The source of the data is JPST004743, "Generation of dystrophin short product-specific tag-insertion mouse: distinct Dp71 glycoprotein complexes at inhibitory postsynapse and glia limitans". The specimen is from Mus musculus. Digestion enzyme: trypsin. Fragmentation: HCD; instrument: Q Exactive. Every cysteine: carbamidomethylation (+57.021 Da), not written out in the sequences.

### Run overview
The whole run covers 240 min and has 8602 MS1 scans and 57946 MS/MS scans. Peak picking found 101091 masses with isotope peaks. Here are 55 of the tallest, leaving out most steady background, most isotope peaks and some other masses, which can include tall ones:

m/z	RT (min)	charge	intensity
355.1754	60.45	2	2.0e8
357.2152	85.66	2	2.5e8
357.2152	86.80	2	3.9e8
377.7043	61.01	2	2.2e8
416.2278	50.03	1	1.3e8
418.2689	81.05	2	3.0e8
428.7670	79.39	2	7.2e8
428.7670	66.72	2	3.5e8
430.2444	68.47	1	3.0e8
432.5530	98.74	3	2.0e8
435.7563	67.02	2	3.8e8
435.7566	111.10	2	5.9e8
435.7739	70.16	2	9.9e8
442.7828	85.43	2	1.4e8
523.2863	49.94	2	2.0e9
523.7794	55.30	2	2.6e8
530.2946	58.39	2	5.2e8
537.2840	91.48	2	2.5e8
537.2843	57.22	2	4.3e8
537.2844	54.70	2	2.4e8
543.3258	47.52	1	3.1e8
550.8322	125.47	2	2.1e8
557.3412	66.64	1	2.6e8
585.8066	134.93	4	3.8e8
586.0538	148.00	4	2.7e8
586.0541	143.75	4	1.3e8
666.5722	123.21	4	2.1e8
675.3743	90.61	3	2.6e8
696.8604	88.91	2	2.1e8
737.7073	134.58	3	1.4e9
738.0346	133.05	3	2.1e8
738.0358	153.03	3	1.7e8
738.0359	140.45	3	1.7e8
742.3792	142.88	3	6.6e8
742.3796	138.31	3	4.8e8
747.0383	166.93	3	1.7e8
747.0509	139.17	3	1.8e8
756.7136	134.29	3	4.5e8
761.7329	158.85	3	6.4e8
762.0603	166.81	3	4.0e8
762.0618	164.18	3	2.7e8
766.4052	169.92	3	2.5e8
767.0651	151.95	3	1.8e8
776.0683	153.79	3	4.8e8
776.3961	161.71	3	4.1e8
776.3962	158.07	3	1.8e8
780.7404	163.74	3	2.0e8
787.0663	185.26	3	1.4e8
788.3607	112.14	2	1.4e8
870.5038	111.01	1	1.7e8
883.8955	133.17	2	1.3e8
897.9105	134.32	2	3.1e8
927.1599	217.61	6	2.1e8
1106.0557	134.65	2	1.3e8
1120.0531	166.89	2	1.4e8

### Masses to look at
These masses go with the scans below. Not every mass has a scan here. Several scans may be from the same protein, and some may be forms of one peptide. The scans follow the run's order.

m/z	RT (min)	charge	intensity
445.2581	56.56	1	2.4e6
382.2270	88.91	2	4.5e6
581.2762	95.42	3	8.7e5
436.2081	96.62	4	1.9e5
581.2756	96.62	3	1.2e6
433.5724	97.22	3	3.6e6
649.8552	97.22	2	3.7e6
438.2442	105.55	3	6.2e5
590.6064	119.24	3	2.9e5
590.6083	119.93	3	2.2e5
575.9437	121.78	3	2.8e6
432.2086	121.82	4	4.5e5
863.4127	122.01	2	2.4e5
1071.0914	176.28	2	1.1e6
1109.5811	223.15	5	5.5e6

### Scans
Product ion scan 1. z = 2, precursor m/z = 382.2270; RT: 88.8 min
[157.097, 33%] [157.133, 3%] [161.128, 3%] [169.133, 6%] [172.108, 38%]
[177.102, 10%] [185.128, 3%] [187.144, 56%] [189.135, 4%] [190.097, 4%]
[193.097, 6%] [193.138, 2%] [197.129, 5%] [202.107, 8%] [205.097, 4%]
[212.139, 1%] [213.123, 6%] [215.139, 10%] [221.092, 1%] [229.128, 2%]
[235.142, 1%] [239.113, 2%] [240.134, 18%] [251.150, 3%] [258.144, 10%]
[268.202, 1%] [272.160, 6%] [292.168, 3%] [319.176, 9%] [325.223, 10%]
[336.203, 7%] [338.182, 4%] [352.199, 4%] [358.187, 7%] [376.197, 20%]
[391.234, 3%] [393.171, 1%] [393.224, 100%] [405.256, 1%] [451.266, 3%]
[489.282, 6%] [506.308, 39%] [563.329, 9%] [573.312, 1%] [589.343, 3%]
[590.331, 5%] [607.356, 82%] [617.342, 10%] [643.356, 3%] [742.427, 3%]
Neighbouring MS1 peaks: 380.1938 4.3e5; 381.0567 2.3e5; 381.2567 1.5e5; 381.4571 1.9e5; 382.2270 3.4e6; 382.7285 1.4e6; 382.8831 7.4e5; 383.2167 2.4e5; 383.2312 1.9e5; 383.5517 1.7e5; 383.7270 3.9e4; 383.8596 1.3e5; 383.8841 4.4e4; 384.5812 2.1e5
Putative peptide: GVTLGFR(me) - very likely, 90%
Protein: Large ribosomal subunit protein uL6 (Rpl9, P51410)
Fragment assignments: y1 +R(me) (189.135), y2 +F (336.203), y3 +G (393.224), y4 +L (506.308), y5 +T (607.356), b2 +GV (157.097), b3 +T (258.144), y1-NH3 (172.108), y2-NH3 (319.176), y3-NH3 (376.197), y4-NH3 (489.282), y5-H2O (589.343), y5-NH3 (590.331), b3-H2O (240.134), internal GF-CO (177.102), internal TL-CO (187.144), internal TL-H2O (197.129), internal GF (205.097), internal TL (215.139), internal TLG (272.160)

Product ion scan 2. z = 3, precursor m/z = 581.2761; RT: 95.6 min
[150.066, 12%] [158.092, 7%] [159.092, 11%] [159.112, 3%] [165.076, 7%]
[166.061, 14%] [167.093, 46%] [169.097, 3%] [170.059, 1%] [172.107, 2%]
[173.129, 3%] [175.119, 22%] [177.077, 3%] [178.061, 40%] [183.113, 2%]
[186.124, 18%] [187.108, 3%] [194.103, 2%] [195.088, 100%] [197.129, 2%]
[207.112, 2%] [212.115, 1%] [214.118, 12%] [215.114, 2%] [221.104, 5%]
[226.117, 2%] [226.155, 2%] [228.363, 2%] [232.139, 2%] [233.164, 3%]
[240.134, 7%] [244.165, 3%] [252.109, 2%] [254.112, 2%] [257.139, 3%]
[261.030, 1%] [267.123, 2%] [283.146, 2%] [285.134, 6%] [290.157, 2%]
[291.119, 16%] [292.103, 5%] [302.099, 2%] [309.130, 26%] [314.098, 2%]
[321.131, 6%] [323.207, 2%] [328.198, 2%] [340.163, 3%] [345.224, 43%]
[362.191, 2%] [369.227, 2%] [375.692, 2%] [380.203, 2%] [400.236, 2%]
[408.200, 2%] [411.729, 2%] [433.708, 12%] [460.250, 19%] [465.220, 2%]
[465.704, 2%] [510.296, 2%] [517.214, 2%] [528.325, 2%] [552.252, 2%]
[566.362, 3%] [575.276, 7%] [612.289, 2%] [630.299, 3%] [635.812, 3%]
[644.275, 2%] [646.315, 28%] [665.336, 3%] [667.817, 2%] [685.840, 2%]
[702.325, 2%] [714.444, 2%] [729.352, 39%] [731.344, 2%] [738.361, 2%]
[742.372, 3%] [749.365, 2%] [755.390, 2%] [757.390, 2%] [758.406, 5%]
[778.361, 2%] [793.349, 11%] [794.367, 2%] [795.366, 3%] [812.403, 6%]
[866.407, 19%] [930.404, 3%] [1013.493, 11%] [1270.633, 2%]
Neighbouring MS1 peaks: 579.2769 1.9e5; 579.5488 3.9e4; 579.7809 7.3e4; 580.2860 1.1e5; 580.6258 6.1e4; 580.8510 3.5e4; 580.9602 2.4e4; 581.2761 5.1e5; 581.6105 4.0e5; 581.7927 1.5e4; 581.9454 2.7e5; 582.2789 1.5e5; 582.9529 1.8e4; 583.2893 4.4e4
Putative peptide: GHNVGSLFHM(ox)ADDLGR - near certain, 99%
Protein: Dystrophin Dp71b (Dmd, A0A023ZT56)
Fragment assignments: y1 +R (175.119), y2 +G (232.139), y3 +L (345.224), y4 +D (460.250), y5 +D (575.276), y6 +A (646.315), y7 +M(ox) (793.349), y8 +H (930.404), y8(2+) (465.704), y12(2+) (667.817), b2 +GH (195.088), b3 +N (309.130), b4 +V (408.200), b5 +G (465.220), b6 +S (552.252), b7 +L (665.336), b8 +F (812.403), y1-NH3 (158.092), y2-NH3 (215.114), y3-NH3 (328.198), y7-CH4SO (729.352), y8-CH4SO (866.407), y8-CH4SO(2+) (433.708), y11-H2O(2+) (630.299), y12-CH4SO(2+) (635.812), b2-H2O (177.077), b3-H2O (291.119), b3-NH3 (292.103), a2 (167.093), a4 (380.203), internal NV-CO (186.124), internal NV (214.118), internal HN (252.109), internal FH-CO (257.139), internal FH (285.134), internal ADD (302.099)

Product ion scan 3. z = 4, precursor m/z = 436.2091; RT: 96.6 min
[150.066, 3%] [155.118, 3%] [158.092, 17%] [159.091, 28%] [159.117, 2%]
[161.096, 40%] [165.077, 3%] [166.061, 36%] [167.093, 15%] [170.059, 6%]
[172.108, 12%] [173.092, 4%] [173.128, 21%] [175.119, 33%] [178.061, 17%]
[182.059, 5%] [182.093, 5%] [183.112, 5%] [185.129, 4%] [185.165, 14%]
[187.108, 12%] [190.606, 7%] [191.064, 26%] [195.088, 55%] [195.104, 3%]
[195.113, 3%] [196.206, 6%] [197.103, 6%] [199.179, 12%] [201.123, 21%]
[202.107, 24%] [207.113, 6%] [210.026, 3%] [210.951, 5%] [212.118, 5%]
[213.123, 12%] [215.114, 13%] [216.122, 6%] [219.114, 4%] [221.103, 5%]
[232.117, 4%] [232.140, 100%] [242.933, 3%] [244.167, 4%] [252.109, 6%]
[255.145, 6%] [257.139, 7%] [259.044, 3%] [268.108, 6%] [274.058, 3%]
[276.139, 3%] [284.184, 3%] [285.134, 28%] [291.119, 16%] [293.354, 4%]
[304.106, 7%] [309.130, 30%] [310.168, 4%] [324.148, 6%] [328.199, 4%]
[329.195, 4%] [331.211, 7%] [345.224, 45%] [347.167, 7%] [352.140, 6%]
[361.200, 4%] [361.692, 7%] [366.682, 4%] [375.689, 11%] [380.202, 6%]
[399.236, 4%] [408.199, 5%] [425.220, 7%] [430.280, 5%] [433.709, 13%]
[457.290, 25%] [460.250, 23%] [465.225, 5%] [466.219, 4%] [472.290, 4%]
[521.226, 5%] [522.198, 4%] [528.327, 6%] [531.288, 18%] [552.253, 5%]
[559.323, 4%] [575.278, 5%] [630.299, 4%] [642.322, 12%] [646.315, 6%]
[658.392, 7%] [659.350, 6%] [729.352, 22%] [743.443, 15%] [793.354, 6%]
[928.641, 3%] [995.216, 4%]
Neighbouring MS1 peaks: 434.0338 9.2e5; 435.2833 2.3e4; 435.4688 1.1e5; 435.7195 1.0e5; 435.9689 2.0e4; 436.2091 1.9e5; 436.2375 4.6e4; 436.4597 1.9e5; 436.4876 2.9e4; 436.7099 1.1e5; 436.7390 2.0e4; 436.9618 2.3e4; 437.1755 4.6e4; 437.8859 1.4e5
Same neutral mass as scan 2, at another charge. Shared peaks include scan 2's b6, y1, y2, y3, y4, y5, y6 and y7.
Putative peptide: GHNVGSLFHM(ox)ADDLGR - near certain, 99%
Protein: Dystrophin Dp71b (Dmd, A0A023ZT56)
Fragment assignments: y1 +R (175.119), y2 +G (232.140), y3 +L (345.224), y4 +D (460.250), y5 +D (575.278), y6 +A (646.315), y7 +M(ox) (793.354), b2 +GH (195.088), b3 +N (309.130), b4 +V (408.199), b5 +G (465.225), b6 +S (552.253), y1-NH3 (158.092), y2-NH3 (215.114), y3-NH3 (328.199), y7-CH4SO (729.352), y11-H2O(2+) (630.299), b3-H2O (291.119), a2 (167.093), a4 (380.202)

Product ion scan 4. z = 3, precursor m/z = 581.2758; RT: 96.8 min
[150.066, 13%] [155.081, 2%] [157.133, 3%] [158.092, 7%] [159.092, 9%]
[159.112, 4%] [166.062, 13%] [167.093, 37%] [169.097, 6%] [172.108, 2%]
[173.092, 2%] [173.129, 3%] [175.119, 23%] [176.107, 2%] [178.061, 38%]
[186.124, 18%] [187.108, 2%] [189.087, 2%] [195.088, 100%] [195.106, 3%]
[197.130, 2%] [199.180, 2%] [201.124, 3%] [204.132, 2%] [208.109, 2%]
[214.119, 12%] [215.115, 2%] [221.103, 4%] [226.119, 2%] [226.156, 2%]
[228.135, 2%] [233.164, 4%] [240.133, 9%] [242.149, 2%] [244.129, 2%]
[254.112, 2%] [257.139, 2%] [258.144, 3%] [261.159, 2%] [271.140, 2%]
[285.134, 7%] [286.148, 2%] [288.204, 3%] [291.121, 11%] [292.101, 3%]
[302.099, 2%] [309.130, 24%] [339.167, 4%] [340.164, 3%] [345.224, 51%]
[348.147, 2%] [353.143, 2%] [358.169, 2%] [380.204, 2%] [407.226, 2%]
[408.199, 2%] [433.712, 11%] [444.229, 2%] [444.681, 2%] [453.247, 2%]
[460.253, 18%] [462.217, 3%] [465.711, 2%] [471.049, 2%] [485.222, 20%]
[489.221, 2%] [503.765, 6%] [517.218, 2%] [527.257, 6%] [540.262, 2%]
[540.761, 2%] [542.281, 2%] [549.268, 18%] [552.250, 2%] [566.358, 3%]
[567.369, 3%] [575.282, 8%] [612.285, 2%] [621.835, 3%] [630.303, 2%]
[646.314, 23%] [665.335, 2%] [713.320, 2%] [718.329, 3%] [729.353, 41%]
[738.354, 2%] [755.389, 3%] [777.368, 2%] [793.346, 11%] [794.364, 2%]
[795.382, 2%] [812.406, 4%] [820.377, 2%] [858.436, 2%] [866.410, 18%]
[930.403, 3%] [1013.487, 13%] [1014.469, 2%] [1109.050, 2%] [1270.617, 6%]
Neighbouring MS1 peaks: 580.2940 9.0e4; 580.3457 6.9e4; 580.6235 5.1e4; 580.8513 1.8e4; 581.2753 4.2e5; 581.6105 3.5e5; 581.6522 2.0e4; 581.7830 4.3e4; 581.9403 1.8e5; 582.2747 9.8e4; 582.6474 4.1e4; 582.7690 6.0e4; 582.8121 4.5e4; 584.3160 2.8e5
The same precursor as scan 2. Shared peaks include that scan's y1, y3, y4, y5, y6, y7, y8 and y8(2+).
Putative peptide: GHNVGSLFHM(ox)ADDLGR - near certain, 99%
Protein: Dystrophin Dp71b (Dmd, A0A023ZT56)
Fragment assignments: y1 +R (175.119), y3 +LG (345.224), y4 +D (460.253), y5 +D (575.282), y6 +A (646.314), y7 +M(ox) (793.346), y8 +H (930.403), y8(2+) (465.711), b2 +GH (195.088), b3 +N (309.130), b4 +V (408.199), b6 +GS (552.250), b7 +L (665.335), b8 +F (812.406), y1-NH3 (158.092), y2-NH3 (215.115), y7-CH4SO (729.353), y8-CH4SO (866.410), y8-CH4SO(2+) (433.712), y11-H2O(2+) (630.303), y12-CH4SO (1270.617), b3-H2O (291.121), b3-NH3 (292.101), b8-NH3 (795.382), a2 (167.093), a4 (380.204), internal SL-CO (173.129), internal NV-CO (186.124), internal SL (201.124), internal NV (214.119), internal VGS-H2O (226.119), internal LF-CO (233.164), internal GSL-H2O (240.133), internal VGS (244.129), internal FH-CO (257.139), internal GSL (258.144), internal LF (261.159), internal NVG (271.140), internal FH (285.134), internal ADD (302.099), internal NVGS (358.169)

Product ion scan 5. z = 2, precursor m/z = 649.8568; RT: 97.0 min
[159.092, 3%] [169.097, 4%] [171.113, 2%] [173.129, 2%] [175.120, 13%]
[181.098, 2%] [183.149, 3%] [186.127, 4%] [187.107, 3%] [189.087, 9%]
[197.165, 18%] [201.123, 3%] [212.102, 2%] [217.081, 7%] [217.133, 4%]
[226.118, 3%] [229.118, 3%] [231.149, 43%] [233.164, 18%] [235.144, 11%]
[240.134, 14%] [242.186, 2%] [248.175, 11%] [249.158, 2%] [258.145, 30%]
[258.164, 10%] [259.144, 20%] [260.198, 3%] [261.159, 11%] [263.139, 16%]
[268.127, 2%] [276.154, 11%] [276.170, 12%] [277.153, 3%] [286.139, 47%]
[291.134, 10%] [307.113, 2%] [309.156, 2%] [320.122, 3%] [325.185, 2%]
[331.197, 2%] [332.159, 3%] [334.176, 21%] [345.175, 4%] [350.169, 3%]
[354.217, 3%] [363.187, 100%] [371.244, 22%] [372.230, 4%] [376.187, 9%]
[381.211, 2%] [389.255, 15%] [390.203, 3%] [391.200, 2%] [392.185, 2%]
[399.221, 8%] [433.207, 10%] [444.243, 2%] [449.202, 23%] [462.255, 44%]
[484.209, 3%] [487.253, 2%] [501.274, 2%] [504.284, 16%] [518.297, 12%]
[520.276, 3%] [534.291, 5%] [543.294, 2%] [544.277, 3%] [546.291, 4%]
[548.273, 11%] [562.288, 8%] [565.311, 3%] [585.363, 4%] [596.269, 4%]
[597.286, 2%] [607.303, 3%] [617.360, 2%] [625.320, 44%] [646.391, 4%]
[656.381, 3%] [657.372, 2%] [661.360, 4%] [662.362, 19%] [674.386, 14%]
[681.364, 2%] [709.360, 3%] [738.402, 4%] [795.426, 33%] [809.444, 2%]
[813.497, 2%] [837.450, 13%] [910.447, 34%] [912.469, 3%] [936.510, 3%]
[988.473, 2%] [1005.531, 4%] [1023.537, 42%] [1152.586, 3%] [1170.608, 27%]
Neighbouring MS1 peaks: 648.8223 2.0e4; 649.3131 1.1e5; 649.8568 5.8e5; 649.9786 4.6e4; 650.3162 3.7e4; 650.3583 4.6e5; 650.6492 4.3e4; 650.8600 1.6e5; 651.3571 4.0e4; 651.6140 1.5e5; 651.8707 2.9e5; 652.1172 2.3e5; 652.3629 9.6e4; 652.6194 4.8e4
Putative peptide: KFLDGIYVSEK - near certain, 99%
Protein: Large ribosomal subunit protein uL6 (Rpl9, P51410)
Fragment assignments: y2 +EK (276.154), y3 +S (363.187), y4 +V (462.255), y5 +Y (625.320), y6 +I (738.402), y7 +G (795.426), y8 +D (910.447), y10 +FL (1170.608), b2 +KF (276.170), b3 +L (389.255), b4 +D (504.284), b6 +GI (674.386), b7 +Y (837.450), b8 +V (936.510), b9 +S (1023.537), b10 +E (1152.586), y2-H2O (258.145), y3-H2O (345.175), y4-H2O (444.243), y5-H2O (607.303), b2-H2O (258.164), b2-NH3 (259.144), b3-H2O (371.244), b3-NH3 (372.230), b4-NH3 (487.253), b5-H2O (543.294), b5-NH3 (544.277), b6-H2O (656.381), b9-H2O (1005.531), a2 (248.175), a6 (646.391), internal VS-H2O (169.097), internal GI (171.113), internal VS (187.107), internal SE-CO (189.087), internal LD-CO (201.123), internal SE (217.081), internal LD (229.118), internal FL-CO (233.164), internal YV-CO (235.144), internal IY-CO (249.158), internal FL (261.159), internal YV (263.139), internal IY (277.153), internal LDG (286.139), internal YVS-H2O (332.159), internal GIY (334.176), internal YVS (350.169), internal FLD (376.187), internal LDGI (399.221), internal FLDG (433.207), internal DGIY (449.202)

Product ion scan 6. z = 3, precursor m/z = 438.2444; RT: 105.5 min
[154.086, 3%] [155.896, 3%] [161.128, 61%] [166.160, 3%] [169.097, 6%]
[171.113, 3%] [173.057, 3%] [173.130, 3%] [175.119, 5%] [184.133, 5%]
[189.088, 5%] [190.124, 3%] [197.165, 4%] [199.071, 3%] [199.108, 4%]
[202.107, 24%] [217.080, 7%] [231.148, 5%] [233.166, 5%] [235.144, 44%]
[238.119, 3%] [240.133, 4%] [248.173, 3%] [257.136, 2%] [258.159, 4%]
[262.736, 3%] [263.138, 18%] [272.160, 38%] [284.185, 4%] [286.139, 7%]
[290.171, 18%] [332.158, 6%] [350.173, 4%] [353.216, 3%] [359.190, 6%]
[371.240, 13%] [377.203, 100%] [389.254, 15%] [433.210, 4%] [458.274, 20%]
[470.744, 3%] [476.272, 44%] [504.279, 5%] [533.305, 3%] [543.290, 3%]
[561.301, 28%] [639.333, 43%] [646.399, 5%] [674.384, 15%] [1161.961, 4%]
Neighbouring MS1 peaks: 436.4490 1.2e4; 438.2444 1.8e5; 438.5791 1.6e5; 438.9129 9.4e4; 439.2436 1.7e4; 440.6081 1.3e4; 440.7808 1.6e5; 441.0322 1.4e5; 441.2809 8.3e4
Compared with scan 5, this peptide measures about 14.01 Da heavier. Recurring here: that scan's b3, b4 and b6. Shifted by that mass: scan 5's y2 to 290.171, y3 to 377.203, y4 to 476.272, y5 to 639.333.
Putative peptide: KFLDGIYVSE(me)K - toss-up, 50%; or KFLDGIYVSEK(me) - toss-up, 40%
The fragments leave the site open.
Protein: Large ribosomal subunit protein uL6 (Rpl9, P51410)
Fragment assignments for the first candidate: y2 +E(me)K (290.171), y3 +S (377.203), y4 +V (476.272), y5 +Y (639.333), b3 +KFL (389.254), b4 +D (504.279), b5 +G (561.301), b6 +I (674.384), y2-H2O (272.160), y3-H2O (359.190), b2-H2O (258.159), b3-H2O (371.240), b5-H2O (543.290), a2 (248.173), a5 (533.305), internal GI (171.113), internal DG (173.057), internal YV-CO (235.144), internal YV (263.138), internal LDG (286.139), internal YVS-H2O (332.158), internal YVS (350.173), internal FLDG (433.210)

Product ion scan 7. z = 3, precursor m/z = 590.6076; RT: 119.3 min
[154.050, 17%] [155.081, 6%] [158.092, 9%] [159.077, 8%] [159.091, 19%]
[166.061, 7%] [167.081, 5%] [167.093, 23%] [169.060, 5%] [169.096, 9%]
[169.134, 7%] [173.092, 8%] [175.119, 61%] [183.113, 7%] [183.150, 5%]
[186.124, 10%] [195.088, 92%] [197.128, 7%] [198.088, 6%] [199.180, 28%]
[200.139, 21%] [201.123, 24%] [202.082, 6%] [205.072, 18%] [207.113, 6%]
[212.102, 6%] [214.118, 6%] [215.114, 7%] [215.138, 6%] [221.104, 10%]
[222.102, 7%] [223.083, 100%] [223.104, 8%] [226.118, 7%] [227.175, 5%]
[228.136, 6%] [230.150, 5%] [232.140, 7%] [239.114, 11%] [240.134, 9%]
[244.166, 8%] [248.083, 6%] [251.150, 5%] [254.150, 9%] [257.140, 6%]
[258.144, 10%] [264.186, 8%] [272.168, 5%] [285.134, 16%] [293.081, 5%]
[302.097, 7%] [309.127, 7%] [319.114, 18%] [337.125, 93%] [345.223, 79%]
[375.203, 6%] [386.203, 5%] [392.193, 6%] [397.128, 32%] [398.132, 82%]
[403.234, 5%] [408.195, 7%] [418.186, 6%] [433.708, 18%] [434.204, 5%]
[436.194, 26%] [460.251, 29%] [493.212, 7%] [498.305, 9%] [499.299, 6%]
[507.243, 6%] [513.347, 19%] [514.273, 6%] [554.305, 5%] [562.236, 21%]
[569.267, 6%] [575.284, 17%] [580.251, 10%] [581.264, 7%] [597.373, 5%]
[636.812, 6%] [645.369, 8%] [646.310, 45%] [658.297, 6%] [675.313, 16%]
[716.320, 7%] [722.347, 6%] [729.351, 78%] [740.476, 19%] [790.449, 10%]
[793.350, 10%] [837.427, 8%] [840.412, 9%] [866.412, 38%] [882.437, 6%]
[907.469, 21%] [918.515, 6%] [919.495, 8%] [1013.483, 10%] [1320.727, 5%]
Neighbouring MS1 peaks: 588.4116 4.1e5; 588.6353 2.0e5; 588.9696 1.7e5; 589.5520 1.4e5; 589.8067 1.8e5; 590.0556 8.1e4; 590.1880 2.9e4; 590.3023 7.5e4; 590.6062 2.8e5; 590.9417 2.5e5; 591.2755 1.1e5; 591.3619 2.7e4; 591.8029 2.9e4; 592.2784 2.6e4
Relative to scan 3, this peptide measures about 27.99 Da heavier. Shared peaks include scan 3's y1, y2, y3, y4, y5, y6 and y7. Moved by the same mass: scan 3's b2 to 223.083, b3 to 337.125, b4 to 436.194, b5 to 493.212, b6 to 580.251.
Putative peptide: (fo)-GHNVGSLFHM(ox)ADDLGR - very likely, 90%
Protein: Dystrophin Dp71b (Dmd, A0A023ZT56)
Fragment assignments: y1 +R (175.119), y2 +G (232.140), y3 +L (345.223), y4 +D (460.251), y5 +D (575.284), y6 +A (646.310), y7 +M(ox) (793.350), b2 +(fo)-GH (223.083), b3 +N (337.125), b4 +V (436.194), b5 +G (493.212), b6 +S (580.251), y1-NH3 (158.092), y2-NH3 (215.114), y7-CH4SO (729.351), y8-CH4SO (866.412), y9-CH4SO (1013.483), b2-H2O (205.072), b3-H2O (319.114), b4-H2O (418.186), b6-H2O (562.236), b7-H2O (675.313), a2 (195.088), a3 (309.127), a4 (408.195), internal SL-H2O (183.113), internal NV-CO (186.124), internal SL (201.123), internal NV (214.118), internal GSL-H2O (240.134), internal FH-CO (257.140), internal GSL (258.144), internal FH (285.134), internal ADD (302.097)

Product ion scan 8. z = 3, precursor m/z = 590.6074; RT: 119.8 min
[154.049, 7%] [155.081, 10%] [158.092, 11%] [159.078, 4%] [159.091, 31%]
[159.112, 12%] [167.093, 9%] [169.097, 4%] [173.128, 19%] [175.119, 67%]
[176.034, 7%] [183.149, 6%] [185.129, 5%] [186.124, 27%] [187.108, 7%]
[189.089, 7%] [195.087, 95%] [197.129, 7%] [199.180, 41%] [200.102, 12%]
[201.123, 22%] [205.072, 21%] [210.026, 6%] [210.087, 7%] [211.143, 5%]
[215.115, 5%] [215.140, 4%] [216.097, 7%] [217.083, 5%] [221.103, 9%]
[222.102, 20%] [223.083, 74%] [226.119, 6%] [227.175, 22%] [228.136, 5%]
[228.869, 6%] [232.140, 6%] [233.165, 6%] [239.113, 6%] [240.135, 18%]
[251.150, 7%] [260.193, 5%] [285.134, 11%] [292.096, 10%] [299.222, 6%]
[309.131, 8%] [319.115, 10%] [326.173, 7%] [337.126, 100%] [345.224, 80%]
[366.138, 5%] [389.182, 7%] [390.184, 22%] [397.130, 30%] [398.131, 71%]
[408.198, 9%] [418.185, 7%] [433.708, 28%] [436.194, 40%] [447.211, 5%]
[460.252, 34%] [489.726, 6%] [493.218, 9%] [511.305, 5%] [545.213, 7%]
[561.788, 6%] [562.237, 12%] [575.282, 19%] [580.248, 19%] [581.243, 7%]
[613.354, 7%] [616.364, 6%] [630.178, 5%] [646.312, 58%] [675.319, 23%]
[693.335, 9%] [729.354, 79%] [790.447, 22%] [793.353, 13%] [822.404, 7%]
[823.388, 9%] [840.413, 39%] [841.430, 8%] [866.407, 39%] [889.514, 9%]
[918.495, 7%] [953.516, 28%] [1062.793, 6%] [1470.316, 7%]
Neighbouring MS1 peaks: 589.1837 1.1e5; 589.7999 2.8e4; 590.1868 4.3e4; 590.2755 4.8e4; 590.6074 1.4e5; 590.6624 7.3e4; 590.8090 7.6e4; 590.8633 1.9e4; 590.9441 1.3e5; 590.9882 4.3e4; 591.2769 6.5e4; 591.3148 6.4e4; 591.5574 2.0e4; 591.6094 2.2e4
The same precursor as scan 7. The peaks in common include scan 7's b6, y1, y2, y3, y4, y5, y6 and y7.
Putative peptide: (fo)-GHNVGSLFHM(ox)ADDLGR - very likely, 90%
Protein: Dystrophin Dp71b (Dmd, A0A023ZT56)
Fragment assignments: y1 +R (175.119), y2 +G (232.140), y3 +L (345.224), y4 +D (460.252), y5 +D (575.282), y6 +A (646.312), y7 +M(ox) (793.353), b2 +(fo)-GH (223.083), b3 +N (337.126), b4 +V (436.194), b5 +G (493.218), b6 +S (580.248), b7 +L (693.335), b8 +F (840.413), y1-NH3 (158.092), y2-NH3 (215.115), y7-CH4SO (729.354), y8-CH4SO (866.407), b2-H2O (205.072), b3-H2O (319.115), b4-H2O (418.185), b4-NH3(2+) (210.087), b6-H2O (562.237), b7-H2O (675.319), a2 (195.087), a3 (309.131), a4 (408.198), internal SL-CO (173.128), internal SL (201.123), internal FH (285.134)

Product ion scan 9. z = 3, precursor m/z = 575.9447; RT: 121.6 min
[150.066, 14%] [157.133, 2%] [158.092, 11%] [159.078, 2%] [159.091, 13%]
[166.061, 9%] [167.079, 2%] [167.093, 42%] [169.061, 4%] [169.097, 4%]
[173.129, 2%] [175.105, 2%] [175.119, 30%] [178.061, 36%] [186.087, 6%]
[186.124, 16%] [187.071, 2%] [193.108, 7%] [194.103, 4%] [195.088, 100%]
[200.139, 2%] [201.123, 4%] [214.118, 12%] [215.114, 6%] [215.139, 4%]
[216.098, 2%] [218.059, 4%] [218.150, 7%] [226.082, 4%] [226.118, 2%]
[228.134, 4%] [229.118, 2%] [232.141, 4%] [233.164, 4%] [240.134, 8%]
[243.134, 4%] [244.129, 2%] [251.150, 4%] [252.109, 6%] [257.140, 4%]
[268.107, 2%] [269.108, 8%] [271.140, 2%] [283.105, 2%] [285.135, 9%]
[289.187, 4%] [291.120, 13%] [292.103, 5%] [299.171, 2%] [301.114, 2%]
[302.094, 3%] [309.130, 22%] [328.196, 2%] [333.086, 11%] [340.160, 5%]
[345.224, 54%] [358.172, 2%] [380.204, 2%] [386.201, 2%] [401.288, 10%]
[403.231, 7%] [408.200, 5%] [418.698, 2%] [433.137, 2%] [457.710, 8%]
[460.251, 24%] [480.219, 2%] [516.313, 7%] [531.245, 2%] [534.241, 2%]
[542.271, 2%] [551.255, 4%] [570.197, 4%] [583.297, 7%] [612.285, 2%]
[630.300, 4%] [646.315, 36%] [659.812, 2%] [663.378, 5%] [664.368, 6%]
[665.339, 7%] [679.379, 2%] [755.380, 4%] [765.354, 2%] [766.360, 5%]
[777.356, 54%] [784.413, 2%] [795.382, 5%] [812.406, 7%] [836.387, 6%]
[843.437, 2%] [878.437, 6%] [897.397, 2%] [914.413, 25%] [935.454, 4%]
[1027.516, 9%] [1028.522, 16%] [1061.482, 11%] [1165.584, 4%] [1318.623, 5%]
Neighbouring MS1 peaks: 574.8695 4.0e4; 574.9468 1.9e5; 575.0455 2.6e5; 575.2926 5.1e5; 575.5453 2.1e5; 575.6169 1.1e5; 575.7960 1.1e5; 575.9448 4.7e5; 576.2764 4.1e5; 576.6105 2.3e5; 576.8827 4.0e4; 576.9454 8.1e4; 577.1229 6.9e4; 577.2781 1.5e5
Relative to scan 4, this peptide measures about 15.99 Da lighter. Recurring here: scan 4's b3, b4, b7, b8, y1, y3, y4 and y6. Shifted by that mass, divided by the ion's charge: that scan's y7 to 777.356, y8 to 914.413, y8(2+) to 457.710.
Putative peptide: GHNVGSLFHMADDLGR - near certain, 99%
Protein: Dystrophin Dp71b (Dmd, A0A023ZT56)
Fragment assignments: y1 +R (175.119), y2 +G (232.141), y3 +L (345.224), y4 +D (460.251), y6 +AD (646.315), y7 +M (777.356), y8 +H (914.413), y8(2+) (457.710), y9 +F (1061.482), y9(2+) (531.245), y12 +GSL (1318.623), y12(2+) (659.812), b2 +GH (195.088), b3 +N (309.130), b4 +V (408.200), b7 +GSL (665.339), b8 +F (812.406), y1-NH3 (158.092), y2-NH3 (215.114), y3-NH3 (328.196), y8-NH3 (897.397), b3-H2O (291.120), b3-NH3 (292.103), b6-H2O (534.241), b8-NH3 (795.382), a2 (167.093), a4 (380.204), a8 (784.413), internal AD-CO (159.078), internal SL-CO (173.129), internal NV-CO (186.124), internal AD (187.071), internal SL (201.123), internal NV (214.118), internal VGS-H2O (226.118), internal DL (229.118), internal VGS (244.129), internal HN (252.109), internal FH-CO (257.140), internal HM (269.108), internal NVG (271.140), internal FH (285.135), internal NVGS (358.172), internal MADD (433.137)

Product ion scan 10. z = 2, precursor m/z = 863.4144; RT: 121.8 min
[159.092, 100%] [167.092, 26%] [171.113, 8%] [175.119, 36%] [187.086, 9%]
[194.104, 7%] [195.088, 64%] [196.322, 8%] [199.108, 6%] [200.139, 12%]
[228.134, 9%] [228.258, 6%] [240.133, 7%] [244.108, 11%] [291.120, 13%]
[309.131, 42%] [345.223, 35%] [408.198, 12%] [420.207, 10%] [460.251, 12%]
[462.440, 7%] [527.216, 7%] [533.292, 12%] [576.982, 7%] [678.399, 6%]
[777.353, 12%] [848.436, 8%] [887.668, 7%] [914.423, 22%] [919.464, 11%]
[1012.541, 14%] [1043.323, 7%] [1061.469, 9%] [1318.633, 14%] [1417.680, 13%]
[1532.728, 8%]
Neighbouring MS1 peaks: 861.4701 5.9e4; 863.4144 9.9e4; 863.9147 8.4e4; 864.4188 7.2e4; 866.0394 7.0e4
Same neutral mass as scan 9, in a different charge state and at about the same time. The peaks in common include scan 9's b4, y1, y3, y4, y7, y8, y9 and y12.
Putative peptide: GHNVGSLFHMADDLGR - near certain, 99%
Protein: Dystrophin Dp71b (Dmd, A0A023ZT56)
Fragment assignments: y1 +R (175.119), y3 +LG (345.223), y4 +D (460.251), y7 +MAD (777.353), y8 +H (914.423), y9 +F (1061.469), y12 +GSL (1318.633), y13 +V (1417.680), b2 +GH (195.088), b3 +N (309.131), b4 +V (408.198), b3-H2O (291.120), a2 (167.092), internal LG (171.113)

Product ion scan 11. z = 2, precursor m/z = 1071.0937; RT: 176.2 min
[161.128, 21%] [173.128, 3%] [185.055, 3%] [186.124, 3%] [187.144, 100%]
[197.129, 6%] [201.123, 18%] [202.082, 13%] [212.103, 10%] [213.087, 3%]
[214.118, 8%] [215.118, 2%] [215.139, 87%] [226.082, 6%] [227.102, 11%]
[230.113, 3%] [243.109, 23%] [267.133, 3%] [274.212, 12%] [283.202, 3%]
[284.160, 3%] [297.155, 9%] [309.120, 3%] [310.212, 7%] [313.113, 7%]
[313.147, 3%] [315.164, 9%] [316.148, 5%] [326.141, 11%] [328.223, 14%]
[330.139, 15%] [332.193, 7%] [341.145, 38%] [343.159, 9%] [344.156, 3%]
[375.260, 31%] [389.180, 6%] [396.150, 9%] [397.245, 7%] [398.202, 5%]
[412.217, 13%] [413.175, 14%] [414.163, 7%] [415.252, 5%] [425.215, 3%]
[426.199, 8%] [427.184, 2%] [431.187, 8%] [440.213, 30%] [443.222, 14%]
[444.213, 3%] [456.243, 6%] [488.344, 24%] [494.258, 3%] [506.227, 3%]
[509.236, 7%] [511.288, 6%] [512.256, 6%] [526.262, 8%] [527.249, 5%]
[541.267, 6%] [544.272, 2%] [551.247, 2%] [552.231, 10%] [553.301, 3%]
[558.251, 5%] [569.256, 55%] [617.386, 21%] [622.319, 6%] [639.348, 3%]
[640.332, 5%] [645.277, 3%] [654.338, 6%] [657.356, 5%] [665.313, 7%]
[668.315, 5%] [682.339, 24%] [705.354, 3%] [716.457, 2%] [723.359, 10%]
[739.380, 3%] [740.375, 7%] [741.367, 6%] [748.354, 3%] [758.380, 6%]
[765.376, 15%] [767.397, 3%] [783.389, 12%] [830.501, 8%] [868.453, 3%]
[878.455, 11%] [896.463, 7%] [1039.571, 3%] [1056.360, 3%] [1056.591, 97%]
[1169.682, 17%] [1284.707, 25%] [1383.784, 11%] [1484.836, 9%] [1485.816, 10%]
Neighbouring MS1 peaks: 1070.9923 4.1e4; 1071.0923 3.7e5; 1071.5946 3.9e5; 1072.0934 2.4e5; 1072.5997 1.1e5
Putative peptide: not identified

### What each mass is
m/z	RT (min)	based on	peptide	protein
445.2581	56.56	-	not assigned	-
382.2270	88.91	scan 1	GVTLGFR(me)	Rpl9
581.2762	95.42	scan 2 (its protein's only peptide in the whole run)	GHNVGSLFHM(ox)ADDLGR	Dmd (rests on one peptide)
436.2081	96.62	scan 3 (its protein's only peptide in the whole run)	GHNVGSLFHM(ox)ADDLGR	Dmd (rests on one peptide)
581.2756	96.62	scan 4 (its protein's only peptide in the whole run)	GHNVGSLFHM(ox)ADDLGR	Dmd (rests on one peptide)
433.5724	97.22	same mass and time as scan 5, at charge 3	KFLDGIYVSEK	Rpl9
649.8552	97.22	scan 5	KFLDGIYVSEK	Rpl9
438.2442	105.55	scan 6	KFLDGIYVSE(me)K (site uncertain)	Rpl9
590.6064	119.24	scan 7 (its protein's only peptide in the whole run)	(fo)-GHNVGSLFHM(ox)ADDLGR	Dmd (rests on one peptide)
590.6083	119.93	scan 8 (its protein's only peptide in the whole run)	(fo)-GHNVGSLFHM(ox)ADDLGR	Dmd (rests on one peptide)
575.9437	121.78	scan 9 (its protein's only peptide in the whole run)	GHNVGSLFHMADDLGR	Dmd (rests on one peptide)
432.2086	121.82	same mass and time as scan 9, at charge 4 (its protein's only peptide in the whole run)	GHNVGSLFHMADDLGR	Dmd (rests on one peptide)
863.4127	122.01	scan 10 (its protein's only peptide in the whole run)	GHNVGSLFHMADDLGR	Dmd (rests on one peptide)
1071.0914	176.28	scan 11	not assigned	-
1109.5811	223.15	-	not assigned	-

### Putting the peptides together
- Scans 1, 5 and 6: 2 peptides of Large ribosomal subunit protein uL6 (Rpl9, P51410). These scans cover residues 83-89 and 174-184 of its 192 residues.